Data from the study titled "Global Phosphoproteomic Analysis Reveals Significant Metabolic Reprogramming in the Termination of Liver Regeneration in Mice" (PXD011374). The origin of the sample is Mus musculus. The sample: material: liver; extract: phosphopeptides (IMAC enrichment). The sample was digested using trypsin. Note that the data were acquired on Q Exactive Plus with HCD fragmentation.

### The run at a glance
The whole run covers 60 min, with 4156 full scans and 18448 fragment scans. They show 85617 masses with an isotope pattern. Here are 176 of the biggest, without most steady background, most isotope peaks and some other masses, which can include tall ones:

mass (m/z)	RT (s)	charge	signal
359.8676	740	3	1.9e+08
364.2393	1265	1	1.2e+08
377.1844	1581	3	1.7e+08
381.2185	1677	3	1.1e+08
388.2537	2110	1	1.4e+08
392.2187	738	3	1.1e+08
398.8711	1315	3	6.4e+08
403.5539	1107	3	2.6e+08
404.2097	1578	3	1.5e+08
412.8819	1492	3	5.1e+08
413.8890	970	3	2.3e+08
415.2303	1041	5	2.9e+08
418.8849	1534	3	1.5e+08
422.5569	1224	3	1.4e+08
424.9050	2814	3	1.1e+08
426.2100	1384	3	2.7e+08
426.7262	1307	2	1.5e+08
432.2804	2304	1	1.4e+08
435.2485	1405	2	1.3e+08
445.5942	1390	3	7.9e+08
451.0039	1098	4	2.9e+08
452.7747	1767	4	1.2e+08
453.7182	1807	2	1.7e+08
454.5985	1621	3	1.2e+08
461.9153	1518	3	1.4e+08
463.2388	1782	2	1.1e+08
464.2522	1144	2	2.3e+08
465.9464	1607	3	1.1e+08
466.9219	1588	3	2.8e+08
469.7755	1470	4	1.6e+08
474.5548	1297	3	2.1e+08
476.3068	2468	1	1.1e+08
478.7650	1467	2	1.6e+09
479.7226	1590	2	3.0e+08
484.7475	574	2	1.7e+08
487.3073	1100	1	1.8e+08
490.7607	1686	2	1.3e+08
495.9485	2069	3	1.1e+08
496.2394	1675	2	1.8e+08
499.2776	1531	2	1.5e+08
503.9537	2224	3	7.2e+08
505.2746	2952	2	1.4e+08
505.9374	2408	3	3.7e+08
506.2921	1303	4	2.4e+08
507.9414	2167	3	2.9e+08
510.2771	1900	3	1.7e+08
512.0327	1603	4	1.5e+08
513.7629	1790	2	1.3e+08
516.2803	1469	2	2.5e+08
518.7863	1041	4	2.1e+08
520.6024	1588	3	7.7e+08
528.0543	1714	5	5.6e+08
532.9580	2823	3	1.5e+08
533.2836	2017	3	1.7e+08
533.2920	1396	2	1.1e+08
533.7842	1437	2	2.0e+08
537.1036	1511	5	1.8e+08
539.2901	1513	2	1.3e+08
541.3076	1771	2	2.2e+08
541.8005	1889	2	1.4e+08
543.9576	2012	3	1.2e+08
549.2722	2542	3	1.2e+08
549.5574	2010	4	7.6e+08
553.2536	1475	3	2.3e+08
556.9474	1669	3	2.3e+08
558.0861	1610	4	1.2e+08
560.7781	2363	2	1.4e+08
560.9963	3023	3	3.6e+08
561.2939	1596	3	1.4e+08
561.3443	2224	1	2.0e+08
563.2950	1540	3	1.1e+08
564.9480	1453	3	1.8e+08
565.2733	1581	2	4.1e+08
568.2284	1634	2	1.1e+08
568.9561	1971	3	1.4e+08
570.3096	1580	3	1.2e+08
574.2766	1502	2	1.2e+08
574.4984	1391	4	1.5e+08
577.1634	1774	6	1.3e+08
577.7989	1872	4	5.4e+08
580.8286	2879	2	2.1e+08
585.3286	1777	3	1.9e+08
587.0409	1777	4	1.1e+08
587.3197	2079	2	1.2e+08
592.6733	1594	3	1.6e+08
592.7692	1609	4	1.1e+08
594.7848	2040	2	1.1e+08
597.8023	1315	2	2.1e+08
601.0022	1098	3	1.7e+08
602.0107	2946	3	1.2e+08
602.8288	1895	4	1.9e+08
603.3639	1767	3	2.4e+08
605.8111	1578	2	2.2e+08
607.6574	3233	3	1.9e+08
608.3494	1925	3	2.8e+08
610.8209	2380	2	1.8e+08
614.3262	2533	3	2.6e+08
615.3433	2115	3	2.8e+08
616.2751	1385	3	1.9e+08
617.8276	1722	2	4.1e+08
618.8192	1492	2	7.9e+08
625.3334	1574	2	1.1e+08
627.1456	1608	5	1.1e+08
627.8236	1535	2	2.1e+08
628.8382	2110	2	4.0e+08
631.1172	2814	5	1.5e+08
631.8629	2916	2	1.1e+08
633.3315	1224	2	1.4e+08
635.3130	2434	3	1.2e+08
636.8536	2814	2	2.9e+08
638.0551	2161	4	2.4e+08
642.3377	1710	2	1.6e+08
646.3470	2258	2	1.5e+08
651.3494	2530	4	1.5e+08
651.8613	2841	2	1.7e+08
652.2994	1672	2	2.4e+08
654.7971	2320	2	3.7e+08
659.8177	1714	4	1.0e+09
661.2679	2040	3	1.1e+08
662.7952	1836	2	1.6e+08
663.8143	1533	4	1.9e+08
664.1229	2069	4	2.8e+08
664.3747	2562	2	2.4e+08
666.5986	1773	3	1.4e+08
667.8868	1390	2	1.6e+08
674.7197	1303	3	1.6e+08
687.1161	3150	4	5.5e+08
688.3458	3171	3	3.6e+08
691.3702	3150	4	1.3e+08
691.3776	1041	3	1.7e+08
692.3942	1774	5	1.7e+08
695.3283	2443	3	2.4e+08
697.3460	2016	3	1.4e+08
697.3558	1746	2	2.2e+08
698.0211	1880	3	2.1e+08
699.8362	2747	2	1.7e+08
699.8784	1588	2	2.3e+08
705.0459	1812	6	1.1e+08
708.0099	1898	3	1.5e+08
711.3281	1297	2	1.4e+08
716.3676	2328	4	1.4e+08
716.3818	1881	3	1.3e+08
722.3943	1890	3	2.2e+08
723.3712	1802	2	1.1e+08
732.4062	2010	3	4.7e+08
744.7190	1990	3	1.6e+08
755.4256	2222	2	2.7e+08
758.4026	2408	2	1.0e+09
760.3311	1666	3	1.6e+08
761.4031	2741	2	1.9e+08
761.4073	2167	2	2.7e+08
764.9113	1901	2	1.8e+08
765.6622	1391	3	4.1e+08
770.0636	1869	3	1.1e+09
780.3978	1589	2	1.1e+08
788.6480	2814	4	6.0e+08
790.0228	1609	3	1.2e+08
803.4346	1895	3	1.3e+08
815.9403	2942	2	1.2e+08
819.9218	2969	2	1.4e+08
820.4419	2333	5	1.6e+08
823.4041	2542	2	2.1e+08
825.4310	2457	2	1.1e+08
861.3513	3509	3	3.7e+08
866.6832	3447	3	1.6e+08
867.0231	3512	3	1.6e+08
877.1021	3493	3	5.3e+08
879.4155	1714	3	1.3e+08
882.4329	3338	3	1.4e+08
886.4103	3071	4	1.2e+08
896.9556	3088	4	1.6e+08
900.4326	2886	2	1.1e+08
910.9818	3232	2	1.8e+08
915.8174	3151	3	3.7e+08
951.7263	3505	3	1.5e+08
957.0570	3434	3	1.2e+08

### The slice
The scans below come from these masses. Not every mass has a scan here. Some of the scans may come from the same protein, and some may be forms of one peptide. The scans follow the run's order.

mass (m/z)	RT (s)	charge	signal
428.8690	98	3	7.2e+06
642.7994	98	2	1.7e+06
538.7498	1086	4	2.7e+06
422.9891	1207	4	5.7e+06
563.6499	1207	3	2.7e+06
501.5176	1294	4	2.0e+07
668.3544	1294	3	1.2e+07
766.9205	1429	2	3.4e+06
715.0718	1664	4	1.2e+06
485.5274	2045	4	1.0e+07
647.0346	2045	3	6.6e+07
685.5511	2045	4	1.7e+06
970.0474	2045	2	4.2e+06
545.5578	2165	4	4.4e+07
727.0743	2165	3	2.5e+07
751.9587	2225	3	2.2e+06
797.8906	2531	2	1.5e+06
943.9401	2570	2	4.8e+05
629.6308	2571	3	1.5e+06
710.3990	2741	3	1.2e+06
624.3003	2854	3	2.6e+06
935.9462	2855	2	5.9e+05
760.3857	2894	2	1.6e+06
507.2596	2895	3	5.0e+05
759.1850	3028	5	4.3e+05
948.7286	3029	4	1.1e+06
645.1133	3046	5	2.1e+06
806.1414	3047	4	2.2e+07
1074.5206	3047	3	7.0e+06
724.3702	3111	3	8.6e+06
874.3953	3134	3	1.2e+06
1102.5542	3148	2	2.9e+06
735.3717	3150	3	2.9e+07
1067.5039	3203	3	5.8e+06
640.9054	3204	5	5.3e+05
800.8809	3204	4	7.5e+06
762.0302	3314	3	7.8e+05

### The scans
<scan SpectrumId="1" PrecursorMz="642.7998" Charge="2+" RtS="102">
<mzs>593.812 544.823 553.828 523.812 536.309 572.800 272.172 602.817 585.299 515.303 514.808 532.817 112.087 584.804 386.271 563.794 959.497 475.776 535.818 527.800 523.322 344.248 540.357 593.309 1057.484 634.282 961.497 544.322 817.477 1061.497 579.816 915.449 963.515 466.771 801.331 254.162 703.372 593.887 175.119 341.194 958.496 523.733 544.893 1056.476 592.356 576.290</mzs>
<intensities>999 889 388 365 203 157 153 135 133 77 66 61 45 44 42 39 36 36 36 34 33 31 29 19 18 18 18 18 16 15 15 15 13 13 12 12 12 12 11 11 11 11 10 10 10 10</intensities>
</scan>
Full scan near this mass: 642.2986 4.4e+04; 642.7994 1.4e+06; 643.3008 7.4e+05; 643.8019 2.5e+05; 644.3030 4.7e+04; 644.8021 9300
Assignments: {"y1": 175.119, "y2": 272.172, "b1": 386.271, "b2": 523.322, "y2-18": 254.162, "y3-98": 341.194, "b3-98": 592.356, "b5-98": 915.449, "precursor-98(2+)": 593.812, "precursor-17(2+)": 634.282, "immonium R-17": 112.087}
Proposed sequence: [TMT6plex]-RHS[Phospho]RS[Phospho]PR
Match probability: 99%
Runners-up: n/a
Source protein: Bcl-2-associated transcription factor 1 (Bclaf1, Q8K019)

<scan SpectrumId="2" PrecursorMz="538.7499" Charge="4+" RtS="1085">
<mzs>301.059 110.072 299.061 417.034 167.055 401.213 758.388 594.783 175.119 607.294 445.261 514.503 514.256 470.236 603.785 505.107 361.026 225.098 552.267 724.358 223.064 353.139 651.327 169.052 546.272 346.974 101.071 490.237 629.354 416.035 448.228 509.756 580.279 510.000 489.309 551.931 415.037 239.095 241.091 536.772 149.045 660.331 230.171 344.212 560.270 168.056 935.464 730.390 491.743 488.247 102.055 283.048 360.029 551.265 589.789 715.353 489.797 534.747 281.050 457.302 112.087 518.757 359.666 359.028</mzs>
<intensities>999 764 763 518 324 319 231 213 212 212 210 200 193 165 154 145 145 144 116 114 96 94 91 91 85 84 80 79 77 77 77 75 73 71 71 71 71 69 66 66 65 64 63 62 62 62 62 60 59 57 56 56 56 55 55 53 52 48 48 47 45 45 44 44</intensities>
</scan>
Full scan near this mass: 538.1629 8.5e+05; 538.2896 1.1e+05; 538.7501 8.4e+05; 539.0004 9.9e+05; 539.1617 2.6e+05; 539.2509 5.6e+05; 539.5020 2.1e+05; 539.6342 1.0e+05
Assignments: nothing assigned
Proposed sequence: unassigned

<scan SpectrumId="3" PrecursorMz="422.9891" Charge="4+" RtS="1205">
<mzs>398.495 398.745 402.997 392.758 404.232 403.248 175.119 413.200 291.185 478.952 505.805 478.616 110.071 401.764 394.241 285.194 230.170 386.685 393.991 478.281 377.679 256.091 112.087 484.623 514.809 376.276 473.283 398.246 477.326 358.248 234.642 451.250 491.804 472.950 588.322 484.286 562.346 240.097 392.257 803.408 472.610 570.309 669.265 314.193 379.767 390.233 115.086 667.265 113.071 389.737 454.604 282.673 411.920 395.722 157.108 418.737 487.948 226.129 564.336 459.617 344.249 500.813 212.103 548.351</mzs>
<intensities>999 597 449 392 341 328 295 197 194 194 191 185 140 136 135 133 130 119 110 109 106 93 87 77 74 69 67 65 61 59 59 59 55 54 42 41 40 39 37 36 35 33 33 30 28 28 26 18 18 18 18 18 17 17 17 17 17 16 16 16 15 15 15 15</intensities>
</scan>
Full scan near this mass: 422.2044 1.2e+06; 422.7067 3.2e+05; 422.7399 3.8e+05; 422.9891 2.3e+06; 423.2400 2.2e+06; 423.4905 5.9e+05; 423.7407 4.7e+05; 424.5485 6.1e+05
Assignments: {"y1": 175.119, "y3(2+)": 234.642, "y4(2+)": 291.185, "y6(2+)": 404.232, "b2(2+)": 358.248, "y1-18": 157.108, "y2-17": 314.193, "y3-17": 451.250, "y3-17(2+)": 226.129, "y4-17": 564.336, "y4-17(2+)": 282.673, "y6-17(2+)": 395.722, "b3-98(2+)": 392.758, "b5-98(2+)": 505.805, "b6-98(2+)": 562.346, "precursor-98(4+)": 398.495, "precursor-17(4+)": 418.737, "immonium H": 110.071, "immonium R-17": 112.087, "intact tag": 230.170, "precursor-98(4+) M+1": 398.745}
Proposed sequence: [TMT6plex]-QK[TMT6plex]S[Phospho]PEIHRR
Match probability: 99%
Runners-up: n/a
Source protein: Bcl-2-associated transcription factor 1 (Bclaf1, Q8K019)

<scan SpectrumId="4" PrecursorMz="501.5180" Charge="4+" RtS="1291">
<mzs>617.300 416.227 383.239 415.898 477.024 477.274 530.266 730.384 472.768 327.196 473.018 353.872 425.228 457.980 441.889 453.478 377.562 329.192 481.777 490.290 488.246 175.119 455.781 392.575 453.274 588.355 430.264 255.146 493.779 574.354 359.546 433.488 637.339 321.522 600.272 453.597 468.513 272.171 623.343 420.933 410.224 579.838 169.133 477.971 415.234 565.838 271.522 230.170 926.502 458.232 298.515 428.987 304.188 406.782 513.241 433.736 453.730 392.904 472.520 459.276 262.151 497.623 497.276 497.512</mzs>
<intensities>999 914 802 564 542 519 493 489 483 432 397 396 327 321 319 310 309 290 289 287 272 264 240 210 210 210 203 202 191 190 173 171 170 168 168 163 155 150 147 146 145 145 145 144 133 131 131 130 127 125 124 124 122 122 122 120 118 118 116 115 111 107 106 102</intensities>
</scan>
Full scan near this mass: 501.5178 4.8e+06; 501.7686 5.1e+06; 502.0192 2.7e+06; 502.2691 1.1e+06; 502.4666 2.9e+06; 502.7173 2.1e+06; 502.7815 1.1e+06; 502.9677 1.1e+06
Assignments: {"y1": 175.119, "y2": 272.171, "y3": 329.192, "y4": 416.227, "y5": 530.266, "y6": 617.300, "y7": 730.384, "y8(2+)": 415.234, "y9": 926.502, "b5(2+)": 455.781, "b5(3+)": 304.188, "b8(2+)": 637.339, "b8(3+)": 425.228, "y2-17": 255.146, "y5-17": 513.241, "y6-17": 600.272, "b6-98(2+)": 490.290, "b8-98(2+)": 588.355, "precursor-98(4+)": 477.024, "intact tag": 230.170, "precursor-98(4+) M+1": 477.274}
Proposed sequence: [TMT6plex]-RRPRDS[Phospho]PVLSNSGPR
Match probability: 99%
Runners-up: n/a
Source protein: Endoplasmic reticulum transmembrane helix translocase (Atp13a1, Q9EPE9)

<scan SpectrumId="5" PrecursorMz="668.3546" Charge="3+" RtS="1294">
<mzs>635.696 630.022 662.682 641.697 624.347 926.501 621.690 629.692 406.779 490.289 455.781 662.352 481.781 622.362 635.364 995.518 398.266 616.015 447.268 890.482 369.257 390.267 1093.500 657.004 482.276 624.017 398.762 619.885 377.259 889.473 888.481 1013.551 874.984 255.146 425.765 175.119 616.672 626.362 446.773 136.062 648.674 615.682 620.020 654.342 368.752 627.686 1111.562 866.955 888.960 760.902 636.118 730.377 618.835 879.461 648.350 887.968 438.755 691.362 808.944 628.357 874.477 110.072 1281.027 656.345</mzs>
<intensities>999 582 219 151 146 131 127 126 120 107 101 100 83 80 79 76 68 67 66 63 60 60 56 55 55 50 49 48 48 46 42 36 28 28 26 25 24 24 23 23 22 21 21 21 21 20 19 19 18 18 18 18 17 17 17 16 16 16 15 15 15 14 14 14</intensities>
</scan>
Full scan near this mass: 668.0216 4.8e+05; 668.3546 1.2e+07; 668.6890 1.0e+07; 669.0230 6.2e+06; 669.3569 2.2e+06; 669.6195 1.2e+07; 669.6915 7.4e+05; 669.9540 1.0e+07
The same neutral mass as scan 4, at another charge and at about the same time. Shared peaks include scan 4's b5(2+), y1, y7 and y9.
Assignments: {"y1": 175.119, "y7": 730.377, "y9": 926.501, "y10": 1093.500, "b4(2+)": 398.266, "b5(2+)": 455.781, "y2-17": 255.146, "y10-98": 995.518, "b5-18(2+)": 446.773, "b5-17(2+)": 447.268, "b6-98(2+)": 490.289, "precursor-98(3+)": 635.696, "precursor-18(3+)": 662.352, "precursor-17(3+)": 662.682}
Proposed sequence: [TMT6plex]-RRPRDS[Phospho]PVLSNSGPR
Match probability: 90%
Runners-up: n/a
Source protein: Endoplasmic reticulum transmembrane helix translocase (Atp13a1, Q9EPE9)

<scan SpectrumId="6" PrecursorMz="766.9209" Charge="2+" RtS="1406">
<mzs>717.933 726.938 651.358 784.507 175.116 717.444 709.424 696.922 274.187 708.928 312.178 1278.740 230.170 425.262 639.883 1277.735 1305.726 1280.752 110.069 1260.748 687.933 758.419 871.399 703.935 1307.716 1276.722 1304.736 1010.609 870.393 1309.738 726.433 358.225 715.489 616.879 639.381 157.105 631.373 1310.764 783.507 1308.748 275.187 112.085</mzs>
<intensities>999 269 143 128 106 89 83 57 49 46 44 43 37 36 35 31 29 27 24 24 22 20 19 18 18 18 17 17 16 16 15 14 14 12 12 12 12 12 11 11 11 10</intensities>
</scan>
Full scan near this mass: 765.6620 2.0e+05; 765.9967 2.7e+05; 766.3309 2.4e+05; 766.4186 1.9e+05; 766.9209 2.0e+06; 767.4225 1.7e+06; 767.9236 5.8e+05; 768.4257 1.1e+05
Assignments: {"y1": 175.116, "y2": 312.178, "y3": 425.262, "y5": 651.358, "b1": 358.225, "b2": 715.489, "b3-98": 784.507, "b5-98": 1010.609, "b7-98": 1260.748, "precursor-98(2+)": 717.933, "precursor-17(2+)": 758.419, "immonium H": 110.069, "intact tag": 230.170}
Proposed sequence: [TMT6plex]-QK[TMT6plex]S[Phospho]PEIHR
Match probability: 99%
Runners-up: n/a
Source protein: Bcl-2-associated transcription factor 1 (Bclaf1, Q8K019)

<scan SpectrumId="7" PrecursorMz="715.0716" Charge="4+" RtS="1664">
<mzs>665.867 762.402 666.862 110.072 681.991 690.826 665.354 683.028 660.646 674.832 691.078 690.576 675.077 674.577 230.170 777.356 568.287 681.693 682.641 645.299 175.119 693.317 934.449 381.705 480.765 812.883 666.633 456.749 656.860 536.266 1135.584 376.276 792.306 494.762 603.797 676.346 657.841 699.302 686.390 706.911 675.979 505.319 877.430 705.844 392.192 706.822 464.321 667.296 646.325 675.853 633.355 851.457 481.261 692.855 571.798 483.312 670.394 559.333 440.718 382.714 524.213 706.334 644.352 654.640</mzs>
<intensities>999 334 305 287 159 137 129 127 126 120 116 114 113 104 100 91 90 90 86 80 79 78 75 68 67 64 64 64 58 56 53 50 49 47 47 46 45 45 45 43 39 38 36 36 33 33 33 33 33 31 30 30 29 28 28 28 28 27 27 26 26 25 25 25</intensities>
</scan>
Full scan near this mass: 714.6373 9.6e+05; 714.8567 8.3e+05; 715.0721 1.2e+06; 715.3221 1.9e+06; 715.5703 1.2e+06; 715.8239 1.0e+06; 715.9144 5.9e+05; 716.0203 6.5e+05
Assignments: {"y1": 376.276, "y2": 505.319, "y3": 665.354, "y4": 762.402, "y4(2+)": 381.705, "y5": 877.430, "y6": 934.449, "y7(2+)": 536.266, "y10(2+)": 693.317, "y12(2+)": 777.356, "y13(2+)": 812.883, "b18(3+)": 699.302, "b3-98": 483.312, "b6-98(2+)": 382.714, "b7-98": 851.457, "b8-98(2+)": 494.762, "b9-98(2+)": 568.287, "b10-98(2+)": 603.797, "precursor-98(4+)": 690.576, "immonium H": 110.072, "intact tag": 230.170, "precursor-98(4+) M+1": 690.826, "precursor-98(4+) M+2": 691.078}
Proposed sequence: [TMT6plex]-LAS[Phospho]SHGSHM[Oxidation]APAGPC[Carbamidomethyl]HGDPC[Carbamidomethyl]EK[TMT6plex]
Match probability: 50%
Runners-up: [TMT6plex]-LASS[Phospho]HGSHM[Oxidation]APAGPC[Carbamidomethyl]HGDPC[Carbamidomethyl]EK[TMT6plex] [30%]; [TMT6plex]-LASSHGS[Phospho]HM[Oxidation]APAGPC[Carbamidomethyl]HGDPC[Carbamidomethyl]EK[TMT6plex] [20%]
Same sequence; the site is what is uncertain.
Source protein: Glucagon receptor (Gcgr, Q61606)

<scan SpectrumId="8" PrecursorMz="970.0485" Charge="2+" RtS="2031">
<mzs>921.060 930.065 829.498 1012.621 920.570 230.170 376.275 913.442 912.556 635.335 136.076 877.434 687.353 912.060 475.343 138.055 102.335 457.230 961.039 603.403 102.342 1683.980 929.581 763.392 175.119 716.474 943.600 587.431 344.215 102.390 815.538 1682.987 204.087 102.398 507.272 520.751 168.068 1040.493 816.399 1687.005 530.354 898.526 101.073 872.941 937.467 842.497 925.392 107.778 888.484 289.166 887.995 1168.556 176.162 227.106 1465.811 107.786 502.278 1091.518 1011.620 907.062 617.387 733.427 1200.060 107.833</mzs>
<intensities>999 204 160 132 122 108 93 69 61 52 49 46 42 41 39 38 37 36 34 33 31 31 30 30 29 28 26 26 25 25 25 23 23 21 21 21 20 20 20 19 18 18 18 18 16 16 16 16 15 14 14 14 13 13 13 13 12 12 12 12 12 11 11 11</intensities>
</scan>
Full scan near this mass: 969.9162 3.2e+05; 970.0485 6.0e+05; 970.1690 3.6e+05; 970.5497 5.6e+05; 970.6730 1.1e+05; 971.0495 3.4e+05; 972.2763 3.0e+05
Assignments: {"y1": 376.275, "y2": 475.343, "y3": 603.403, "y5": 829.498, "b1": 587.431, "b2": 716.474, "b3": 815.538, "b4": 943.600, "y6-98": 898.526, "b5-98": 1012.621, "b9-98(2+)": 733.427, "precursor-98(2+)": 921.060, "precursor-18(2+)": 961.039, "intact tag": 230.170}
Proposed sequence: [TMT6plex]-K[TMT6plex]EVQS[Phospho]PEQVK[TMT6plex]
Match probability: 99%
Runners-up: n/a
Source protein: Bcl-2-associated transcription factor 1 (Bclaf1, Q8K019)

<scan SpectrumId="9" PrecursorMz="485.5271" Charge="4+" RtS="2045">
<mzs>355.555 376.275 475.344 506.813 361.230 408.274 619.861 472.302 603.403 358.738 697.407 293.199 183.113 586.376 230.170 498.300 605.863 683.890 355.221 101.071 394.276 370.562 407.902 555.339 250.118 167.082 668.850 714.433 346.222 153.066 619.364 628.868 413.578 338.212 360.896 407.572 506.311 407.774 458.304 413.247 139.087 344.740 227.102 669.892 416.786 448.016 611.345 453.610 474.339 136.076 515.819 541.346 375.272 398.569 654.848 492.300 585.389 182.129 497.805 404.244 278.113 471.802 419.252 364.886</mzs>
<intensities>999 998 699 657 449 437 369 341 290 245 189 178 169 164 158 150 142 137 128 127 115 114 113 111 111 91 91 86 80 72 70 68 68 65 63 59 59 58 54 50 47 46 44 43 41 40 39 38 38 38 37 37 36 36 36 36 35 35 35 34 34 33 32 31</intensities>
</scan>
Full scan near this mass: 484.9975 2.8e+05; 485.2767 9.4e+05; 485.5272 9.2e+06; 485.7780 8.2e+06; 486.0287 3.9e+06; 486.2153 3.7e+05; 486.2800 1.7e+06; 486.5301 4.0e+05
The same neutral mass as scan 8, at another charge and at about the same time. Shared peaks include scan 8's y1, y2 and y3.
Assignments: {"y1": 376.275, "y2": 475.344, "y3": 603.403, "b2(2+)": 358.738, "b3(2+)": 408.274, "b4(2+)": 472.302, "b7(2+)": 668.850, "y3-18": 585.389, "y3-17": 586.376, "y4-18": 714.433, "b5-98(2+)": 506.813, "b6-98(2+)": 555.339, "b7-98(2+)": 619.861, "b8-98(2+)": 683.890, "int. PE": 227.102, "immonium Q": 101.071, "intact tag": 230.170}
Proposed sequence: [TMT6plex]-K[TMT6plex]EVQS[Phospho]PEQVK[TMT6plex]
Match probability: 99%
Runners-up: n/a
Source protein: Bcl-2-associated transcription factor 1 (Bclaf1, Q8K019)

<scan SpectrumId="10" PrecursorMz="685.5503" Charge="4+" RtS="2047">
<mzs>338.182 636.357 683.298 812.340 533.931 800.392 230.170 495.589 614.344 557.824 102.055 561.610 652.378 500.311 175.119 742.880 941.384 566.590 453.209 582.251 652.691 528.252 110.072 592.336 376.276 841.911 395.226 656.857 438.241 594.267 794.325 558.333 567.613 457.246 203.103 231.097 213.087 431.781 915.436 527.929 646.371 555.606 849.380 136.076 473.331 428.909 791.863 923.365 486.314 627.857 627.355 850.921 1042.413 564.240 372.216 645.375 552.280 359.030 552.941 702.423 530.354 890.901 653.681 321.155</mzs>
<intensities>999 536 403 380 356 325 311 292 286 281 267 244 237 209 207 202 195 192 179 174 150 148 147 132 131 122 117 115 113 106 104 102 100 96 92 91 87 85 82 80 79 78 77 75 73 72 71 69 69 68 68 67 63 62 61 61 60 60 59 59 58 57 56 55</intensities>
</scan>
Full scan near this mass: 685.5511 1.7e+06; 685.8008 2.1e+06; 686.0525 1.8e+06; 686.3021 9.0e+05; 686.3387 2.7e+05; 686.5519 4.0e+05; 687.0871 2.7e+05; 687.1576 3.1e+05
Assignments: {"y1": 175.119, "y2": 338.182, "y3": 453.209, "y4": 582.251, "y5": 683.298, "y6": 812.340, "y7": 941.384, "b3(2+)": 431.781, "b4(2+)": 500.311, "b5(2+)": 557.824, "b5(3+)": 372.216, "b9(2+)": 791.863, "b9(3+)": 528.252, "b10(2+)": 849.380, "b10(3+)": 566.590, "y2-17": 321.155, "y4-18": 564.240, "y6-18": 794.325, "y7-18": 923.365, "b6-98(2+)": 592.336, "b7-98(2+)": 656.857, "b9-98(2+)": 742.880, "b10-98(2+)": 800.392, "b11-98(2+)": 850.921, "b11-18(2+)": 890.901, "b12-98(2+)": 915.436, "int. TE-28": 203.103, "int. TE-18": 213.087, "int. TE": 231.097, "immonium E": 102.055, "immonium H": 110.072, "immonium Y": 136.076, "intact tag": 230.170}
Proposed sequence: [TMT6plex]-QK[TMT6plex]FHDS[Phospho]EGDDTEETEDYR
Match probability: 99%
Runners-up: n/a
Source protein: Bcl-2-associated transcription factor 1 (Bclaf1, Q8K019)

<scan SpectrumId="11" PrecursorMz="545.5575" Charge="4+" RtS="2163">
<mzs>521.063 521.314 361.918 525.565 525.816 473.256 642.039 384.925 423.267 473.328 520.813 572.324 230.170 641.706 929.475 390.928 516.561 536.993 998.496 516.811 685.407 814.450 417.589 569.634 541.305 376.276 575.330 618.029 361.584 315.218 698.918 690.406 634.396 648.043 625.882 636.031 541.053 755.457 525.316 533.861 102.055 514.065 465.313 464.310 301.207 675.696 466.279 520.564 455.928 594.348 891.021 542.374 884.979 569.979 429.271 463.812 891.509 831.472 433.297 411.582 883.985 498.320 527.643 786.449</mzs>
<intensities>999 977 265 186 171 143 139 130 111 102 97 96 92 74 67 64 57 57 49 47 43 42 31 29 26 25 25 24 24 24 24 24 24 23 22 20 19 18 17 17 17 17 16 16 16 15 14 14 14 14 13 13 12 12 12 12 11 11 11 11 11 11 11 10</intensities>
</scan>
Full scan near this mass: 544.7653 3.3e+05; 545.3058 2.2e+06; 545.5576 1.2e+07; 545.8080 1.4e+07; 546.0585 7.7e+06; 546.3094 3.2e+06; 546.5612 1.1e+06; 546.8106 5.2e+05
Assignments: {"y1": 376.276, "y2": 473.328, "y3(2+)": 315.218, "y5(2+)": 542.374, "y5(3+)": 361.918, "y6(3+)": 417.589, "y7(3+)": 455.928, "b1": 301.207, "b3": 473.256, "b4": 572.324, "b5": 685.407, "b6": 814.450, "b7": 929.475, "b11(3+)": 569.634, "y5-17(2+)": 533.861, "y7-98(2+)": 634.396, "y8-98(2+)": 698.918, "y9-98(2+)": 755.457, "y12-98(2+)": 891.021, "b8-98": 998.496, "precursor-98(4+)": 521.063, "precursor-18(4+)": 541.053, "precursor-17(4+)": 541.305, "immonium E": 102.055, "intact tag": 230.170, "precursor-98(4+) M+1": 521.314}
Proposed sequence: [TMT6plex]-AGDVLEDS[Phospho]PK[TMT6plex]RPK[TMT6plex]
Match probability: 99%
Runners-up: n/a
Source protein: Hepatoma-derived growth factor (Hdgf, P51859)

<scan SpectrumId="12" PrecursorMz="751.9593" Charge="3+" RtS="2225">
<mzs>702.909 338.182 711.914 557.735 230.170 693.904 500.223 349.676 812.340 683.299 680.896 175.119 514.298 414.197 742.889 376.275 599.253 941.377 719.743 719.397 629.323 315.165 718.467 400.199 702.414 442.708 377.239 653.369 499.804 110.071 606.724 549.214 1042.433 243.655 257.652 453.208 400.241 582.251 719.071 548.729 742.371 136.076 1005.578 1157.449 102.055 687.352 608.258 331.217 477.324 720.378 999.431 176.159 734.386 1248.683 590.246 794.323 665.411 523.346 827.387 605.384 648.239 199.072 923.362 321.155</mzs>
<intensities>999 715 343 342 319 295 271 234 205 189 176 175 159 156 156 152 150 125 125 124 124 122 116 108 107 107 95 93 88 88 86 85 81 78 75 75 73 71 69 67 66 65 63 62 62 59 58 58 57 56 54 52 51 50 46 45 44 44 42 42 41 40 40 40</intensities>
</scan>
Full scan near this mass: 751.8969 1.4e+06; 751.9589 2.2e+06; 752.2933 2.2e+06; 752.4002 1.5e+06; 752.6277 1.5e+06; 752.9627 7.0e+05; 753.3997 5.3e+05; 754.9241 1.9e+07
Relative to scan 10, this peptide measures about 485.32 Da lighter. The peaks in common include scan 10's y1, y2, y3, y4, y5, y6 and y7. Moved by the same mass, divided by the ion's charge: scan 10's b4(2+) to 257.652 (b2(2+) here), b5(2+) to 315.165 (b3(2+) here), b9(2+) to 549.214 (b7(2+) here), b10(2+) to 606.724 (b8(2+) here).
Assignments: {"y1": 175.119, "y2": 338.182, "y3": 453.208, "y4": 582.251, "y5": 683.299, "y6": 812.340, "y7": 941.377, "y8": 1042.433, "y9": 1157.449, "b1": 377.239, "b2": 514.298, "b2(2+)": 257.652, "b3": 629.323, "b3(2+)": 315.165, "b7(2+)": 549.214, "b8(2+)": 606.724, "y2-17": 321.155, "b4-98(2+)": 349.676, "b5-98": 827.387, "b5-98(2+)": 414.197, "b6-98(2+)": 442.708, "b7-98": 999.431, "b7-98(2+)": 500.223, "b8-98(2+)": 557.735, "b9-98(2+)": 608.258, "b9-18(2+)": 648.239, "immonium E": 102.055, "immonium H": 110.071, "immonium Y": 136.076, "intact tag": 230.170}
Proposed sequence: [TMT6plex]-FHDS[Phospho]EGDDTEETEDYR
Match probability: 99%
Runners-up: n/a
Source protein: Bcl-2-associated transcription factor 1 (Bclaf1, Q8K019)

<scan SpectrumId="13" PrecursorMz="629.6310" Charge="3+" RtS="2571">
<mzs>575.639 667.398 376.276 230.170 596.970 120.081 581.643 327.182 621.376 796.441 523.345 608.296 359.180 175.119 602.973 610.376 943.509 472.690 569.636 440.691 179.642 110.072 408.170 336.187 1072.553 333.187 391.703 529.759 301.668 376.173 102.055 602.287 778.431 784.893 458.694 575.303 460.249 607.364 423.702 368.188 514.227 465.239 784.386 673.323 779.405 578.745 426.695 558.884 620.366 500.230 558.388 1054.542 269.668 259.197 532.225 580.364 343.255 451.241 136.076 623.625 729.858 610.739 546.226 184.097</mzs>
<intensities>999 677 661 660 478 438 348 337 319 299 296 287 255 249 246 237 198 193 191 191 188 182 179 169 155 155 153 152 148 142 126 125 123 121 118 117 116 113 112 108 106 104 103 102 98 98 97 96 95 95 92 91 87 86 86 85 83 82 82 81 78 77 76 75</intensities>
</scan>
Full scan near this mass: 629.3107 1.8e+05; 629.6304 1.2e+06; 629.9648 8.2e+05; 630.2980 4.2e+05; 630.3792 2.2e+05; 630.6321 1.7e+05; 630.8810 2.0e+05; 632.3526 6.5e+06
Assignments: {"y1": 376.276, "y2": 523.345, "y3": 610.376, "y4": 667.398, "y5": 796.441, "y6": 943.509, "y7": 1072.553, "b4(2+)": 408.170, "b5(2+)": 472.690, "b6(2+)": 546.226, "y5-18": 778.431, "y7-18": 1054.542, "b3-98(2+)": 301.668, "b4-98(2+)": 359.180, "b5-98(2+)": 423.702, "precursor-98(3+)": 596.970, "precursor-64(3+)": 608.296, "precursor-18(3+)": 623.625, "immonium E": 102.055, "immonium F": 120.081, "intact tag": 230.170}
Proposed sequence: [TMT6plex]-RM[Oxidation]S[Phospho]DEFEGSFK[TMT6plex]
Match probability: 99%
Runners-up: n/a
Source protein: Bcl2-associated agonist of cell death (Bad, Q61337)

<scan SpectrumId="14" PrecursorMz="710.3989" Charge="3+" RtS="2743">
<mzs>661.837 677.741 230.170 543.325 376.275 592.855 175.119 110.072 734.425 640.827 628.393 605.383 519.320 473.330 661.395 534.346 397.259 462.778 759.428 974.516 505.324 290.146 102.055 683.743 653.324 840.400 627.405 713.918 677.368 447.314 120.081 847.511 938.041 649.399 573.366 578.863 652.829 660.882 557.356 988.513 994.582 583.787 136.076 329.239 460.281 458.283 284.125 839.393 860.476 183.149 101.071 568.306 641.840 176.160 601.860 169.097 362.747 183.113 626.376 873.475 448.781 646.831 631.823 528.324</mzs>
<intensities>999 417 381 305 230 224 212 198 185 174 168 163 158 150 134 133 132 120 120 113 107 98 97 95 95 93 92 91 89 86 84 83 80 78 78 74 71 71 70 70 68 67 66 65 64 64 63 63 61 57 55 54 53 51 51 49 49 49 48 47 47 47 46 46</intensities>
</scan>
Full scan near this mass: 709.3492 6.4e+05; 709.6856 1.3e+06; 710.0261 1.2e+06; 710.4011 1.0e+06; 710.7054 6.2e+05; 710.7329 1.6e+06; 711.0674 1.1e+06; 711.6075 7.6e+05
Assignments: {"y1": 376.275, "y2": 447.314, "y3": 534.346, "y4": 605.383, "y5": 734.425, "y6": 847.511, "y7": 994.582, "b2(2+)": 362.747, "b5(2+)": 568.306, "b6(2+)": 641.840, "b3-18": 873.475, "b3-98(2+)": 397.259, "b4-98(2+)": 462.778, "b5-98(2+)": 519.320, "b6-98(2+)": 592.855, "b7-98(2+)": 649.399, "b8-98(2+)": 713.918, "precursor-98(3+)": 677.741, "immonium E": 102.055, "immonium H": 110.072, "immonium F": 120.081, "intact tag": 230.170}
Proposed sequence: [TMT6plex]-K[TMT6plex]HS[Phospho]MLFIEASAK[TMT6plex]
Match probability: 99%
Runners-up: n/a
Source protein: Ras-related protein Rab-18 (Rab18, P35293)

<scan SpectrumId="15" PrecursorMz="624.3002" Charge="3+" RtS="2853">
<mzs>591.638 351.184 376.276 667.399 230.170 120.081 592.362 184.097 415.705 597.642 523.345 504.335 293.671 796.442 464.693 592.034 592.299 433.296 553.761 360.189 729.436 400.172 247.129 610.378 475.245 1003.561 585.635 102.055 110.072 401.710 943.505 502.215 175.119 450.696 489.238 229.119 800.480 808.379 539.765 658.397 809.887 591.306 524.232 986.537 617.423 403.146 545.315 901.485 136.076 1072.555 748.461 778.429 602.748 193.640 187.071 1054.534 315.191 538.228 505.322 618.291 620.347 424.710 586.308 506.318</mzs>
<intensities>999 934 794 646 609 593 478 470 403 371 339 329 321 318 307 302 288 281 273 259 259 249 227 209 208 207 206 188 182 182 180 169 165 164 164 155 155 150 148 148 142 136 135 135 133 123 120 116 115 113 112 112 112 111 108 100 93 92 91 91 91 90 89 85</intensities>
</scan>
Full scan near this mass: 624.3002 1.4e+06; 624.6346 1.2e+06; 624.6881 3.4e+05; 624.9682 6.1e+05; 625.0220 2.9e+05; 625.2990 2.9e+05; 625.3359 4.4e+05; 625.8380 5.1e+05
Against scan 13, the neutral mass is about 15.99 Da lighter. Recurring here: scan 13's y1, y2, y3, y4, y5, y6 and y7. Moved by the same mass, divided by the ion's charge: that scan's b4(2+) to 400.172, b5(2+) to 464.693, b6(2+) to 538.228.
Assignments: {"y1": 376.276, "y2": 523.345, "y3": 610.378, "y4": 667.399, "y5": 796.442, "y6": 943.505, "y7": 1072.555, "b1(2+)": 193.640, "b4(2+)": 400.172, "b5(2+)": 464.693, "b6(2+)": 538.228, "b7(2+)": 602.748, "y2-17": 506.318, "y3-18": 592.362, "y5-18": 778.429, "y7-18": 1054.534, "b3-98(2+)": 293.671, "b4-98(2+)": 351.184, "b5-98(2+)": 415.705, "b6-98(2+)": 489.238, "b7-98(2+)": 553.761, "precursor-98(3+)": 591.638, "precursor-18(3+)": 618.291, "int. EG": 187.071, "immonium E": 102.055, "immonium F": 120.081, "intact tag": 230.170}
Proposed sequence: [TMT6plex]-RMS[Phospho]DEFEGSFK[TMT6plex]
Match probability: 99%
Runners-up: n/a
Source protein: Bcl2-associated agonist of cell death (Bad, Q61337)

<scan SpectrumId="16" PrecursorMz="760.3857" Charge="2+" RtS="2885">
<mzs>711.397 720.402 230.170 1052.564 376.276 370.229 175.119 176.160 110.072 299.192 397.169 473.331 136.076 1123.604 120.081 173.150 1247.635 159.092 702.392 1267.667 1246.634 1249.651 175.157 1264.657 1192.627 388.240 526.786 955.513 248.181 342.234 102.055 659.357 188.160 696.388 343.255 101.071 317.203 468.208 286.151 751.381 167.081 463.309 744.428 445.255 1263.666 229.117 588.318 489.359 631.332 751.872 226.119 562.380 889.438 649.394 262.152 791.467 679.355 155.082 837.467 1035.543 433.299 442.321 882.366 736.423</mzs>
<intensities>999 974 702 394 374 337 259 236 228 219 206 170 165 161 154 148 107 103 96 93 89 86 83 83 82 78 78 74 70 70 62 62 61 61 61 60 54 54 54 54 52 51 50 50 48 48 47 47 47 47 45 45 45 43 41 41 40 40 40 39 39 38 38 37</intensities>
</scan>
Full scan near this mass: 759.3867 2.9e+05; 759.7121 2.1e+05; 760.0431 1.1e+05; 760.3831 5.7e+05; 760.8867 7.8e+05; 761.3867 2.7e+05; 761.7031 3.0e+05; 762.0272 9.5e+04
Assignments: {"y1": 175.119, "y4": 445.255, "y5": 631.332, "y8": 955.513, "y9": 1052.564, "y9(2+)": 526.786, "y10": 1123.604, "b1": 397.169, "b2": 468.208, "b6": 889.438, "y2-17": 286.151, "y9-17": 1035.543, "b2-98": 370.229, "b6-98": 791.467, "precursor-98(2+)": 711.397, "precursor-18(2+)": 751.381, "precursor-17(2+)": 751.872, "int. PPNLWA": 679.355, "immonium Q": 101.071, "immonium W": 159.092, "intact tag": 230.170}
Proposed sequence: [TMT6plex]-S[Phospho]APPNLWAAQR
Match probability: 99%
Runners-up: n/a
Source protein: Bcl2-associated agonist of cell death (Bad, Q61337)

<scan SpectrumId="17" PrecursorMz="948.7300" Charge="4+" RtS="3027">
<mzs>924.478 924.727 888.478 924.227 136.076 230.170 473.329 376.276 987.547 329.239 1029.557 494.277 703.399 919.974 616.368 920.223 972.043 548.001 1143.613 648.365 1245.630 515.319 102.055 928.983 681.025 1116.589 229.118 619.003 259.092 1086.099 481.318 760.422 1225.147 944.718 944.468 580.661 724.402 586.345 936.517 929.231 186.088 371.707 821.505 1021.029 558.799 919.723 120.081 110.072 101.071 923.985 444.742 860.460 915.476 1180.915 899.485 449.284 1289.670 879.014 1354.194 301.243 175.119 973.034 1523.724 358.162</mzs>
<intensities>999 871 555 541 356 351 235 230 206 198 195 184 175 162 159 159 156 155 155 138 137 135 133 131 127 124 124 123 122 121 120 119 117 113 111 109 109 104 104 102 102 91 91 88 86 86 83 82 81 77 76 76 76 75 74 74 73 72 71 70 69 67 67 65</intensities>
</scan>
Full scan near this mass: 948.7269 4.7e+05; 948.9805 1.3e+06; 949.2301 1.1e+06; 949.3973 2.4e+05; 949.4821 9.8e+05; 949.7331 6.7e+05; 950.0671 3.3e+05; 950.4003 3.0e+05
Assignments: {"y1": 376.276, "y2": 473.329, "y4(2+)": 481.318, "y7(3+)": 449.284, "y10(3+)": 580.661, "y11(3+)": 619.003, "y13(2+)": 1021.029, "y13(3+)": 681.025, "b1": 329.239, "b2": 515.319, "b3": 616.368, "b4": 703.399, "b5": 760.422, "b6": 888.478, "b7": 987.547, "b8": 1116.589, "b9": 1245.630, "b11": 1523.724, "y10-98(2+)": 821.505, "y11-98(2+)": 879.014, "y12-98(2+)": 936.517, "y13-98(2+)": 972.043, "y14-98(2+)": 1029.557, "y15-98(2+)": 1086.099, "y16-98(2+)": 1143.613, "y17-98(2+)": 1225.147, "y18-98(2+)": 1289.670, "y19-98(2+)": 1354.194, "a1": 301.243, "precursor-98(4+)": 924.227, "precursor-17(4+)": 944.468, "int. GQ": 186.088, "int. VE": 229.118, "int. EE": 259.092, "int. VEE": 358.162, "immonium Q": 101.071, "immonium E": 102.055, "immonium Y": 136.076, "intact tag": 230.170, "precursor-98(4+) M+1": 924.478, "precursor-98(4+) M+2": 924.727, "precursor-17(4+) M+1": 944.718}
Proposed sequence: [TMT6plex]-VWTSGQVEEYDLDADDINS[Phospho]RVEMK[TMT6plex]PK[TMT6plex]
Match probability: 99%
Runners-up: n/a
Source protein: Aquaporin-1 (Aqp1, Q02013)

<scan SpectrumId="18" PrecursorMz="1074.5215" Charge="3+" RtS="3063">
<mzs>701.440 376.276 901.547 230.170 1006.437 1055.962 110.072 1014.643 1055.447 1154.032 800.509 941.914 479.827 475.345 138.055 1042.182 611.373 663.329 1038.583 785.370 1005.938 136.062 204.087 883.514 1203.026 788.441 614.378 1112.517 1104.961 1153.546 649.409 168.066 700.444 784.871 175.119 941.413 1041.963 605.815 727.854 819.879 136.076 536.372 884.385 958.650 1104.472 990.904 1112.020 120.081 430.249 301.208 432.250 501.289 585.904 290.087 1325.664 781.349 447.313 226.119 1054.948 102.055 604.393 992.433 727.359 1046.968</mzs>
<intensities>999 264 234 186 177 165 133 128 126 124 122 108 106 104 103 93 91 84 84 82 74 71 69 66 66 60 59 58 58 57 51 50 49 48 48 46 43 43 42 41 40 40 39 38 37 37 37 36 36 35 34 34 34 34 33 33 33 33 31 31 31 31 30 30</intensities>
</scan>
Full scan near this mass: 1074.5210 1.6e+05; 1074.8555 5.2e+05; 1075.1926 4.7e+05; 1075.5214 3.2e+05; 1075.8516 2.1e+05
Assignments: {"y1": 376.276, "y2": 475.345, "y3": 604.393, "y4": 701.440, "y5": 800.509, "y6": 901.547, "y7": 1014.643, "b1": 301.208, "b2": 430.249, "b3": 501.289, "b4": 614.378, "b6": 788.441, "b8": 1038.583, "b10(2+)": 605.815, "b11": 1325.664, "b11(2+)": 663.329, "b12(2+)": 727.359, "b13(2+)": 784.871, "b17(2+)": 1054.948, "b18(2+)": 1104.472, "b7-18": 883.514, "b16-98(2+)": 941.413, "b17-98(2+)": 1005.938, "b19-98(2+)": 1112.020, "b20-17(2+)": 1203.026, "immonium E": 102.055, "immonium H": 110.072, "intact tag": 230.170, "b12(2+) M+1": 727.854, "b13(2+) M+1": 785.370, "b19-98(2+) M+1": 1112.517}
Proposed sequence: [TMT6plex]-AEALSSLHGDDQDS[Phospho]EDEVLTVPEVK[TMT6plex]
Match probability: 99%
Runners-up: n/a
Source protein: Cation-independent mannose-6-phosphate receptor (Igf2r, Q07113)

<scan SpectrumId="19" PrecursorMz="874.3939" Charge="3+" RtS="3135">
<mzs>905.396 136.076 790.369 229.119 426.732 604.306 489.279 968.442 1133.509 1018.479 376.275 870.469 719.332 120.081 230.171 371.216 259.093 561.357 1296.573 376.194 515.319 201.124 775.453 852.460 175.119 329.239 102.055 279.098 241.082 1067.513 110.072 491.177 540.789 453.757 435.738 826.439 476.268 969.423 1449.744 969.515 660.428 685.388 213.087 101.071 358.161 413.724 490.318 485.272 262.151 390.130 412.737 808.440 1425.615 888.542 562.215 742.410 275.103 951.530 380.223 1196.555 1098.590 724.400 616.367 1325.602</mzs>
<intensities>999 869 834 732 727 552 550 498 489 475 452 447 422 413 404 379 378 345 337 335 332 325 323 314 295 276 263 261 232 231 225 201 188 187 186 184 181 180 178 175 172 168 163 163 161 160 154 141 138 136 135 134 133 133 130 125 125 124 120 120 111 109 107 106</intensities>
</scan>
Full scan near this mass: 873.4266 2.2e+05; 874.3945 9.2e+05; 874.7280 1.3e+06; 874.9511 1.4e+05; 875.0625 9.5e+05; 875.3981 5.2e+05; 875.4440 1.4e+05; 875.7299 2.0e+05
Against scan 17, the neutral mass is about 1170.73 Da lighter. Shared peaks include scan 17's b1, b2 and b3.
Assignments: {"y1": 175.119, "y2": 262.151, "y3": 376.194, "y4": 489.279, "y5": 604.306, "y6": 719.332, "y7": 790.369, "y8": 905.396, "y9": 1018.479, "y10": 1133.509, "y11": 1296.573, "y12": 1425.615, "b1": 329.239, "b2": 515.319, "b3": 616.367, "b6": 968.442, "b7": 1067.513, "b8": 1196.555, "b9": 1325.602, "b4-98": 685.388, "b5-98": 742.410, "b6-98": 870.469, "int. VE-28": 201.124, "int. VE": 229.119, "int. EE-18": 241.082, "int. EE": 259.093, "int. YD": 279.098, "int. VEE": 358.161, "immonium Q": 101.071, "immonium E": 102.055, "immonium Y": 136.076, "intact tag": 230.171}
Proposed sequence: [TMT6plex]-VWTS[Phospho]GQVEEYDLDADDINSR
Match probability: 95%
Runners-up: n/a
Source protein: Aquaporin-1 (Aqp1, Q02013)

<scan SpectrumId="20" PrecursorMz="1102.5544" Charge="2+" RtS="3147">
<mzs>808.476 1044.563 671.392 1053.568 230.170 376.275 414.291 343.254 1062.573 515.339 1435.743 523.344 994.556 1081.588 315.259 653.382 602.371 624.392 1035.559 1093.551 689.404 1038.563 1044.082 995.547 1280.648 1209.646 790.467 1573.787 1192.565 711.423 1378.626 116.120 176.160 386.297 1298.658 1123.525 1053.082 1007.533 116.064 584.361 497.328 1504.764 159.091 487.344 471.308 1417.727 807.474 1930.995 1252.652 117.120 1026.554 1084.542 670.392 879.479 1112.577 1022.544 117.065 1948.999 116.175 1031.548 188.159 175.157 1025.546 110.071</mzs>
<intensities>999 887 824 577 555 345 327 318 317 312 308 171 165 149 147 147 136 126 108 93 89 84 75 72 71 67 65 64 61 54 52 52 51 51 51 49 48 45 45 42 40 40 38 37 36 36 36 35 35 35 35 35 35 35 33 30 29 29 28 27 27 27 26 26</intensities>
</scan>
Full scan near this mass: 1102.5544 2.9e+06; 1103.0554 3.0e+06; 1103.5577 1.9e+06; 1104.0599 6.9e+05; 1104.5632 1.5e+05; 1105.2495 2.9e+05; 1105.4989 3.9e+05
Assignments: {"y1": 376.275, "y2": 523.344, "y3": 624.392, "y4": 711.423, "y5": 808.476, "y6": 994.556, "y7": 1081.588, "y8": 1209.646, "y10": 1435.743, "b1": 343.254, "b2": 414.291, "b3": 515.339, "b4": 602.371, "b8": 1123.525, "y5-18": 790.467, "y10-18": 1417.727, "y11-98": 1504.764, "b3-18": 497.328, "b4-18": 584.361, "b5-98": 671.392, "b8-98": 1025.546, "b9-98": 1112.577, "b10-98": 1298.658, "b10-18": 1378.626, "a1": 315.259, "a2": 386.297, "a3": 487.344, "precursor-98(2+)": 1053.568, "precursor-18(2+)": 1093.551, "immonium W": 159.091, "intact tag": 230.170}
Proposed sequence: [TMT6plex]-LATSS[Phospho]PEQSWPSTFK[TMT6plex]
Match probability: 99%
Runners-up: n/a
Source protein: Protein PML (Pml, Q60953)

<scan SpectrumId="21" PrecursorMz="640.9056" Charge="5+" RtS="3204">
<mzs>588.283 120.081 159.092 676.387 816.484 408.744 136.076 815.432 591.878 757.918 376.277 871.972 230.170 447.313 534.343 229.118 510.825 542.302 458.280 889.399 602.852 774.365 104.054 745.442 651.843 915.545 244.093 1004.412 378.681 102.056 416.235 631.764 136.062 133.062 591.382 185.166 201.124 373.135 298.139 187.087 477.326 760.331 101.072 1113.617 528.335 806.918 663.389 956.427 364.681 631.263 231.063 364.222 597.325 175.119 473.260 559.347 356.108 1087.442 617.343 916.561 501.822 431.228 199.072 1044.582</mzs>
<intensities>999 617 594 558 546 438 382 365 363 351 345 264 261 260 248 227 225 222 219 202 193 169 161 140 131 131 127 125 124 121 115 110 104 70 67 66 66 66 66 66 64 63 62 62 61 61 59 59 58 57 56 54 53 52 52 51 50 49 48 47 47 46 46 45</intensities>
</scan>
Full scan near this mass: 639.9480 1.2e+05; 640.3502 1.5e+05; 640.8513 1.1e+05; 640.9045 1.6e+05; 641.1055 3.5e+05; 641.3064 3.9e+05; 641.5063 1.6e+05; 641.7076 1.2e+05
Assignments: {"y1": 376.277, "y2": 447.313, "y3": 534.343, "y4": 663.389, "y5(2+)": 510.825, "y7(2+)": 651.843, "y9(2+)": 806.918, "b2": 416.235, "b3": 473.260, "b4": 588.283, "b5": 774.365, "b6": 889.399, "b7": 1004.412, "y5-18(2+)": 501.822, "y7-98(2+)": 602.852, "y8-98(2+)": 676.387, "y9-98(2+)": 757.918, "y10-98(2+)": 815.432, "y11-98(2+)": 871.972, "int. EV-28": 201.124, "int. EV": 229.118, "int. DD": 231.063, "int. DQ": 244.093, "int. DQE": 373.135, "immonium Q": 101.072, "immonium E": 102.056, "immonium F": 120.081, "immonium Y": 136.076, "immonium W": 159.092, "intact tag": 230.170}
Proposed sequence: [TMT6plex]-ADGDWDDQEVLDYFS[Phospho]DK[TMT6plex]ESAK[TMT6plex]
Match probability: 99%
Runners-up: n/a
Source protein: Bcl-2-associated transcription factor 1 (Bclaf1, Q8K019)

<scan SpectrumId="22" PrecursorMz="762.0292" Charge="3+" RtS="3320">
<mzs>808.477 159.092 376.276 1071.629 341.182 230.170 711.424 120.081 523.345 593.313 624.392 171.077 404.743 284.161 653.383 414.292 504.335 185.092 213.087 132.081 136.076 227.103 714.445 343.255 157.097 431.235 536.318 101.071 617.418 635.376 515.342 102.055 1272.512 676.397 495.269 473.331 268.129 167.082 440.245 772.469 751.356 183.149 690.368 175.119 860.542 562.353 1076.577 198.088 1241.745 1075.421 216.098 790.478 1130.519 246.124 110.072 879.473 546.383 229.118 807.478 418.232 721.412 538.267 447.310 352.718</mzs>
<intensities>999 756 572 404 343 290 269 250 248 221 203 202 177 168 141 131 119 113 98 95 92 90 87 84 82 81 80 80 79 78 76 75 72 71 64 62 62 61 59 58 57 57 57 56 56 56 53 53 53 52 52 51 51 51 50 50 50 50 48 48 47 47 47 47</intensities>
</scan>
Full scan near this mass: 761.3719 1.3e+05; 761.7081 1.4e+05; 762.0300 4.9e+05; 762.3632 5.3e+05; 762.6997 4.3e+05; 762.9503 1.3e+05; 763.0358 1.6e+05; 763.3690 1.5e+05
Against scan 20, the neutral mass is about 79.97 Da heavier. Recurring here: scan 20's b1, b2, b3, y1, y2, y3, y4 and y5.
Assignments: {"y1": 376.276, "y2": 523.345, "y3": 624.392, "y4": 711.424, "y5": 808.477, "y5(2+)": 404.743, "b1": 343.255, "b2": 414.292, "b3": 515.342, "b5-98": 751.356, "b9-18": 1272.512, "int. PS-28": 157.097, "int. PS-18": 167.082, "int. PS": 185.092, "int. QS-18": 198.088, "int. QS": 216.098, "int. PE": 227.103, "immonium Q": 101.071, "immonium E": 102.055, "immonium F": 120.081, "immonium W": 159.092, "intact tag": 230.170}
Proposed sequence: [TMT6plex]-LATS[Phospho]S[Phospho]PEQSWPSTFK[TMT6plex]
Match probability: 95%
Runners-up: n/a
Source protein: Protein PML (Pml, Q60953)

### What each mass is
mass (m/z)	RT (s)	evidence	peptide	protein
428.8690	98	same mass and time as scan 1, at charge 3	[TMT6plex]-RHS[Phospho]RS[Phospho]PR	Bclaf1
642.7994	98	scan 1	[TMT6plex]-RHS[Phospho]RS[Phospho]PR	Bclaf1
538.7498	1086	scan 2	unknown	-
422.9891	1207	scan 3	[TMT6plex]-QK[TMT6plex]S[Phospho]PEIHRR	Bclaf1
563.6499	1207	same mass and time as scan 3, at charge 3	[TMT6plex]-QK[TMT6plex]S[Phospho]PEIHRR	Bclaf1
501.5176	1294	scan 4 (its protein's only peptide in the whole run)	[TMT6plex]-RRPRDS[Phospho]PVLSNSGPR	Atp13a1 (rests on one peptide)
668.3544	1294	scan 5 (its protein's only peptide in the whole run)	[TMT6plex]-RRPRDS[Phospho]PVLSNSGPR	Atp13a1 (rests on one peptide)
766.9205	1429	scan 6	[TMT6plex]-QK[TMT6plex]S[Phospho]PEIHR	Bclaf1
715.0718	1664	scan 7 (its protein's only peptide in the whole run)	[TMT6plex]-LAS[Phospho]SHGSHM[Oxidation]APAGPC[Carbamidomethyl]HGDPC[Carbamidomethyl]EK[TMT6plex] (site uncertain)	Gcgr (rests on one peptide)
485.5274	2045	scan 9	[TMT6plex]-K[TMT6plex]EVQS[Phospho]PEQVK[TMT6plex]	Bclaf1
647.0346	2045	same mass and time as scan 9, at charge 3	[TMT6plex]-K[TMT6plex]EVQS[Phospho]PEQVK[TMT6plex]	Bclaf1
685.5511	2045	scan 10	[TMT6plex]-QK[TMT6plex]FHDS[Phospho]EGDDTEETEDYR	Bclaf1
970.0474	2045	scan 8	[TMT6plex]-K[TMT6plex]EVQS[Phospho]PEQVK[TMT6plex]	Bclaf1
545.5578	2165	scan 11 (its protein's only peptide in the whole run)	[TMT6plex]-AGDVLEDS[Phospho]PK[TMT6plex]RPK[TMT6plex]	Hdgf (rests on one peptide)
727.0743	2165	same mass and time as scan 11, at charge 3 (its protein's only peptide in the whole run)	[TMT6plex]-AGDVLEDS[Phospho]PK[TMT6plex]RPK[TMT6plex]	Hdgf (rests on one peptide)
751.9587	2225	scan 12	[TMT6plex]-FHDS[Phospho]EGDDTEETEDYR	Bclaf1
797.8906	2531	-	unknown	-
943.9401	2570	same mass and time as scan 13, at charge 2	[TMT6plex]-RM[Oxidation]S[Phospho]DEFEGSFK[TMT6plex]	Bad
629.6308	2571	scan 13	[TMT6plex]-RM[Oxidation]S[Phospho]DEFEGSFK[TMT6plex]	Bad
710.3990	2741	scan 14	[TMT6plex]-K[TMT6plex]HS[Phospho]MLFIEASAK[TMT6plex]	Rab18
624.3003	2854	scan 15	[TMT6plex]-RMS[Phospho]DEFEGSFK[TMT6plex]	Bad
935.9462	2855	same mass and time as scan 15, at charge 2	[TMT6plex]-RMS[Phospho]DEFEGSFK[TMT6plex]	Bad
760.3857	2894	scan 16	[TMT6plex]-S[Phospho]APPNLWAAQR	Bad
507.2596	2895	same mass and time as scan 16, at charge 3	[TMT6plex]-S[Phospho]APPNLWAAQR	Bad
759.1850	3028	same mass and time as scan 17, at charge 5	[TMT6plex]-VWTSGQVEEYDLDADDINS[Phospho]RVEMK[TMT6plex]PK[TMT6plex]	Aqp1
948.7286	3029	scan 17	[TMT6plex]-VWTSGQVEEYDLDADDINS[Phospho]RVEMK[TMT6plex]PK[TMT6plex]	Aqp1
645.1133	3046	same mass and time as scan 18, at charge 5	[TMT6plex]-AEALSSLHGDDQDS[Phospho]EDEVLTVPEVK[TMT6plex]	Igf2r
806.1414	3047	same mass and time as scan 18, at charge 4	[TMT6plex]-AEALSSLHGDDQDS[Phospho]EDEVLTVPEVK[TMT6plex]	Igf2r
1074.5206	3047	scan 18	[TMT6plex]-AEALSSLHGDDQDS[Phospho]EDEVLTVPEVK[TMT6plex]	Igf2r
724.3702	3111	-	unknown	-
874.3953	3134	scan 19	[TMT6plex]-VWTS[Phospho]GQVEEYDLDADDINSR	Aqp1
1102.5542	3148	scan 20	[TMT6plex]-LATSS[Phospho]PEQSWPSTFK[TMT6plex]	Pml
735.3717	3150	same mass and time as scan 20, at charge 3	[TMT6plex]-LATSS[Phospho]PEQSWPSTFK[TMT6plex]	Pml
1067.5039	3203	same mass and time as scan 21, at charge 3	[TMT6plex]-ADGDWDDQEVLDYFS[Phospho]DK[TMT6plex]ESAK[TMT6plex]	Bclaf1
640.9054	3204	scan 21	[TMT6plex]-ADGDWDDQEVLDYFS[Phospho]DK[TMT6plex]ESAK[TMT6plex]	Bclaf1
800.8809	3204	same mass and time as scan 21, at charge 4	[TMT6plex]-ADGDWDDQEVLDYFS[Phospho]DK[TMT6plex]ESAK[TMT6plex]	Bclaf1
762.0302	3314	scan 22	[TMT6plex]-LATS[Phospho]S[Phospho]PEQSWPSTFK[TMT6plex]	Pml

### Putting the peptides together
- Scans 1, 3, 6, 8, 9, 10, 12 and 21: 7 peptides of Bcl-2-associated transcription factor 1 (Bclaf1, Q8K019). These scans cover residues 100-106, 369-407, 490-499 and 644-652 of its 919 residues.
- Scans 13, 15 and 16: 2 peptides of Bcl2-associated agonist of cell death (Bad, Q61337). These scans cover residues 136-146 and 153-163 of its 204 residues.
- Scans 17 and 19: 2 peptides of Aquaporin-1 (Aqp1, Q02013). These scans cover residues 244-269 of its 269 residues.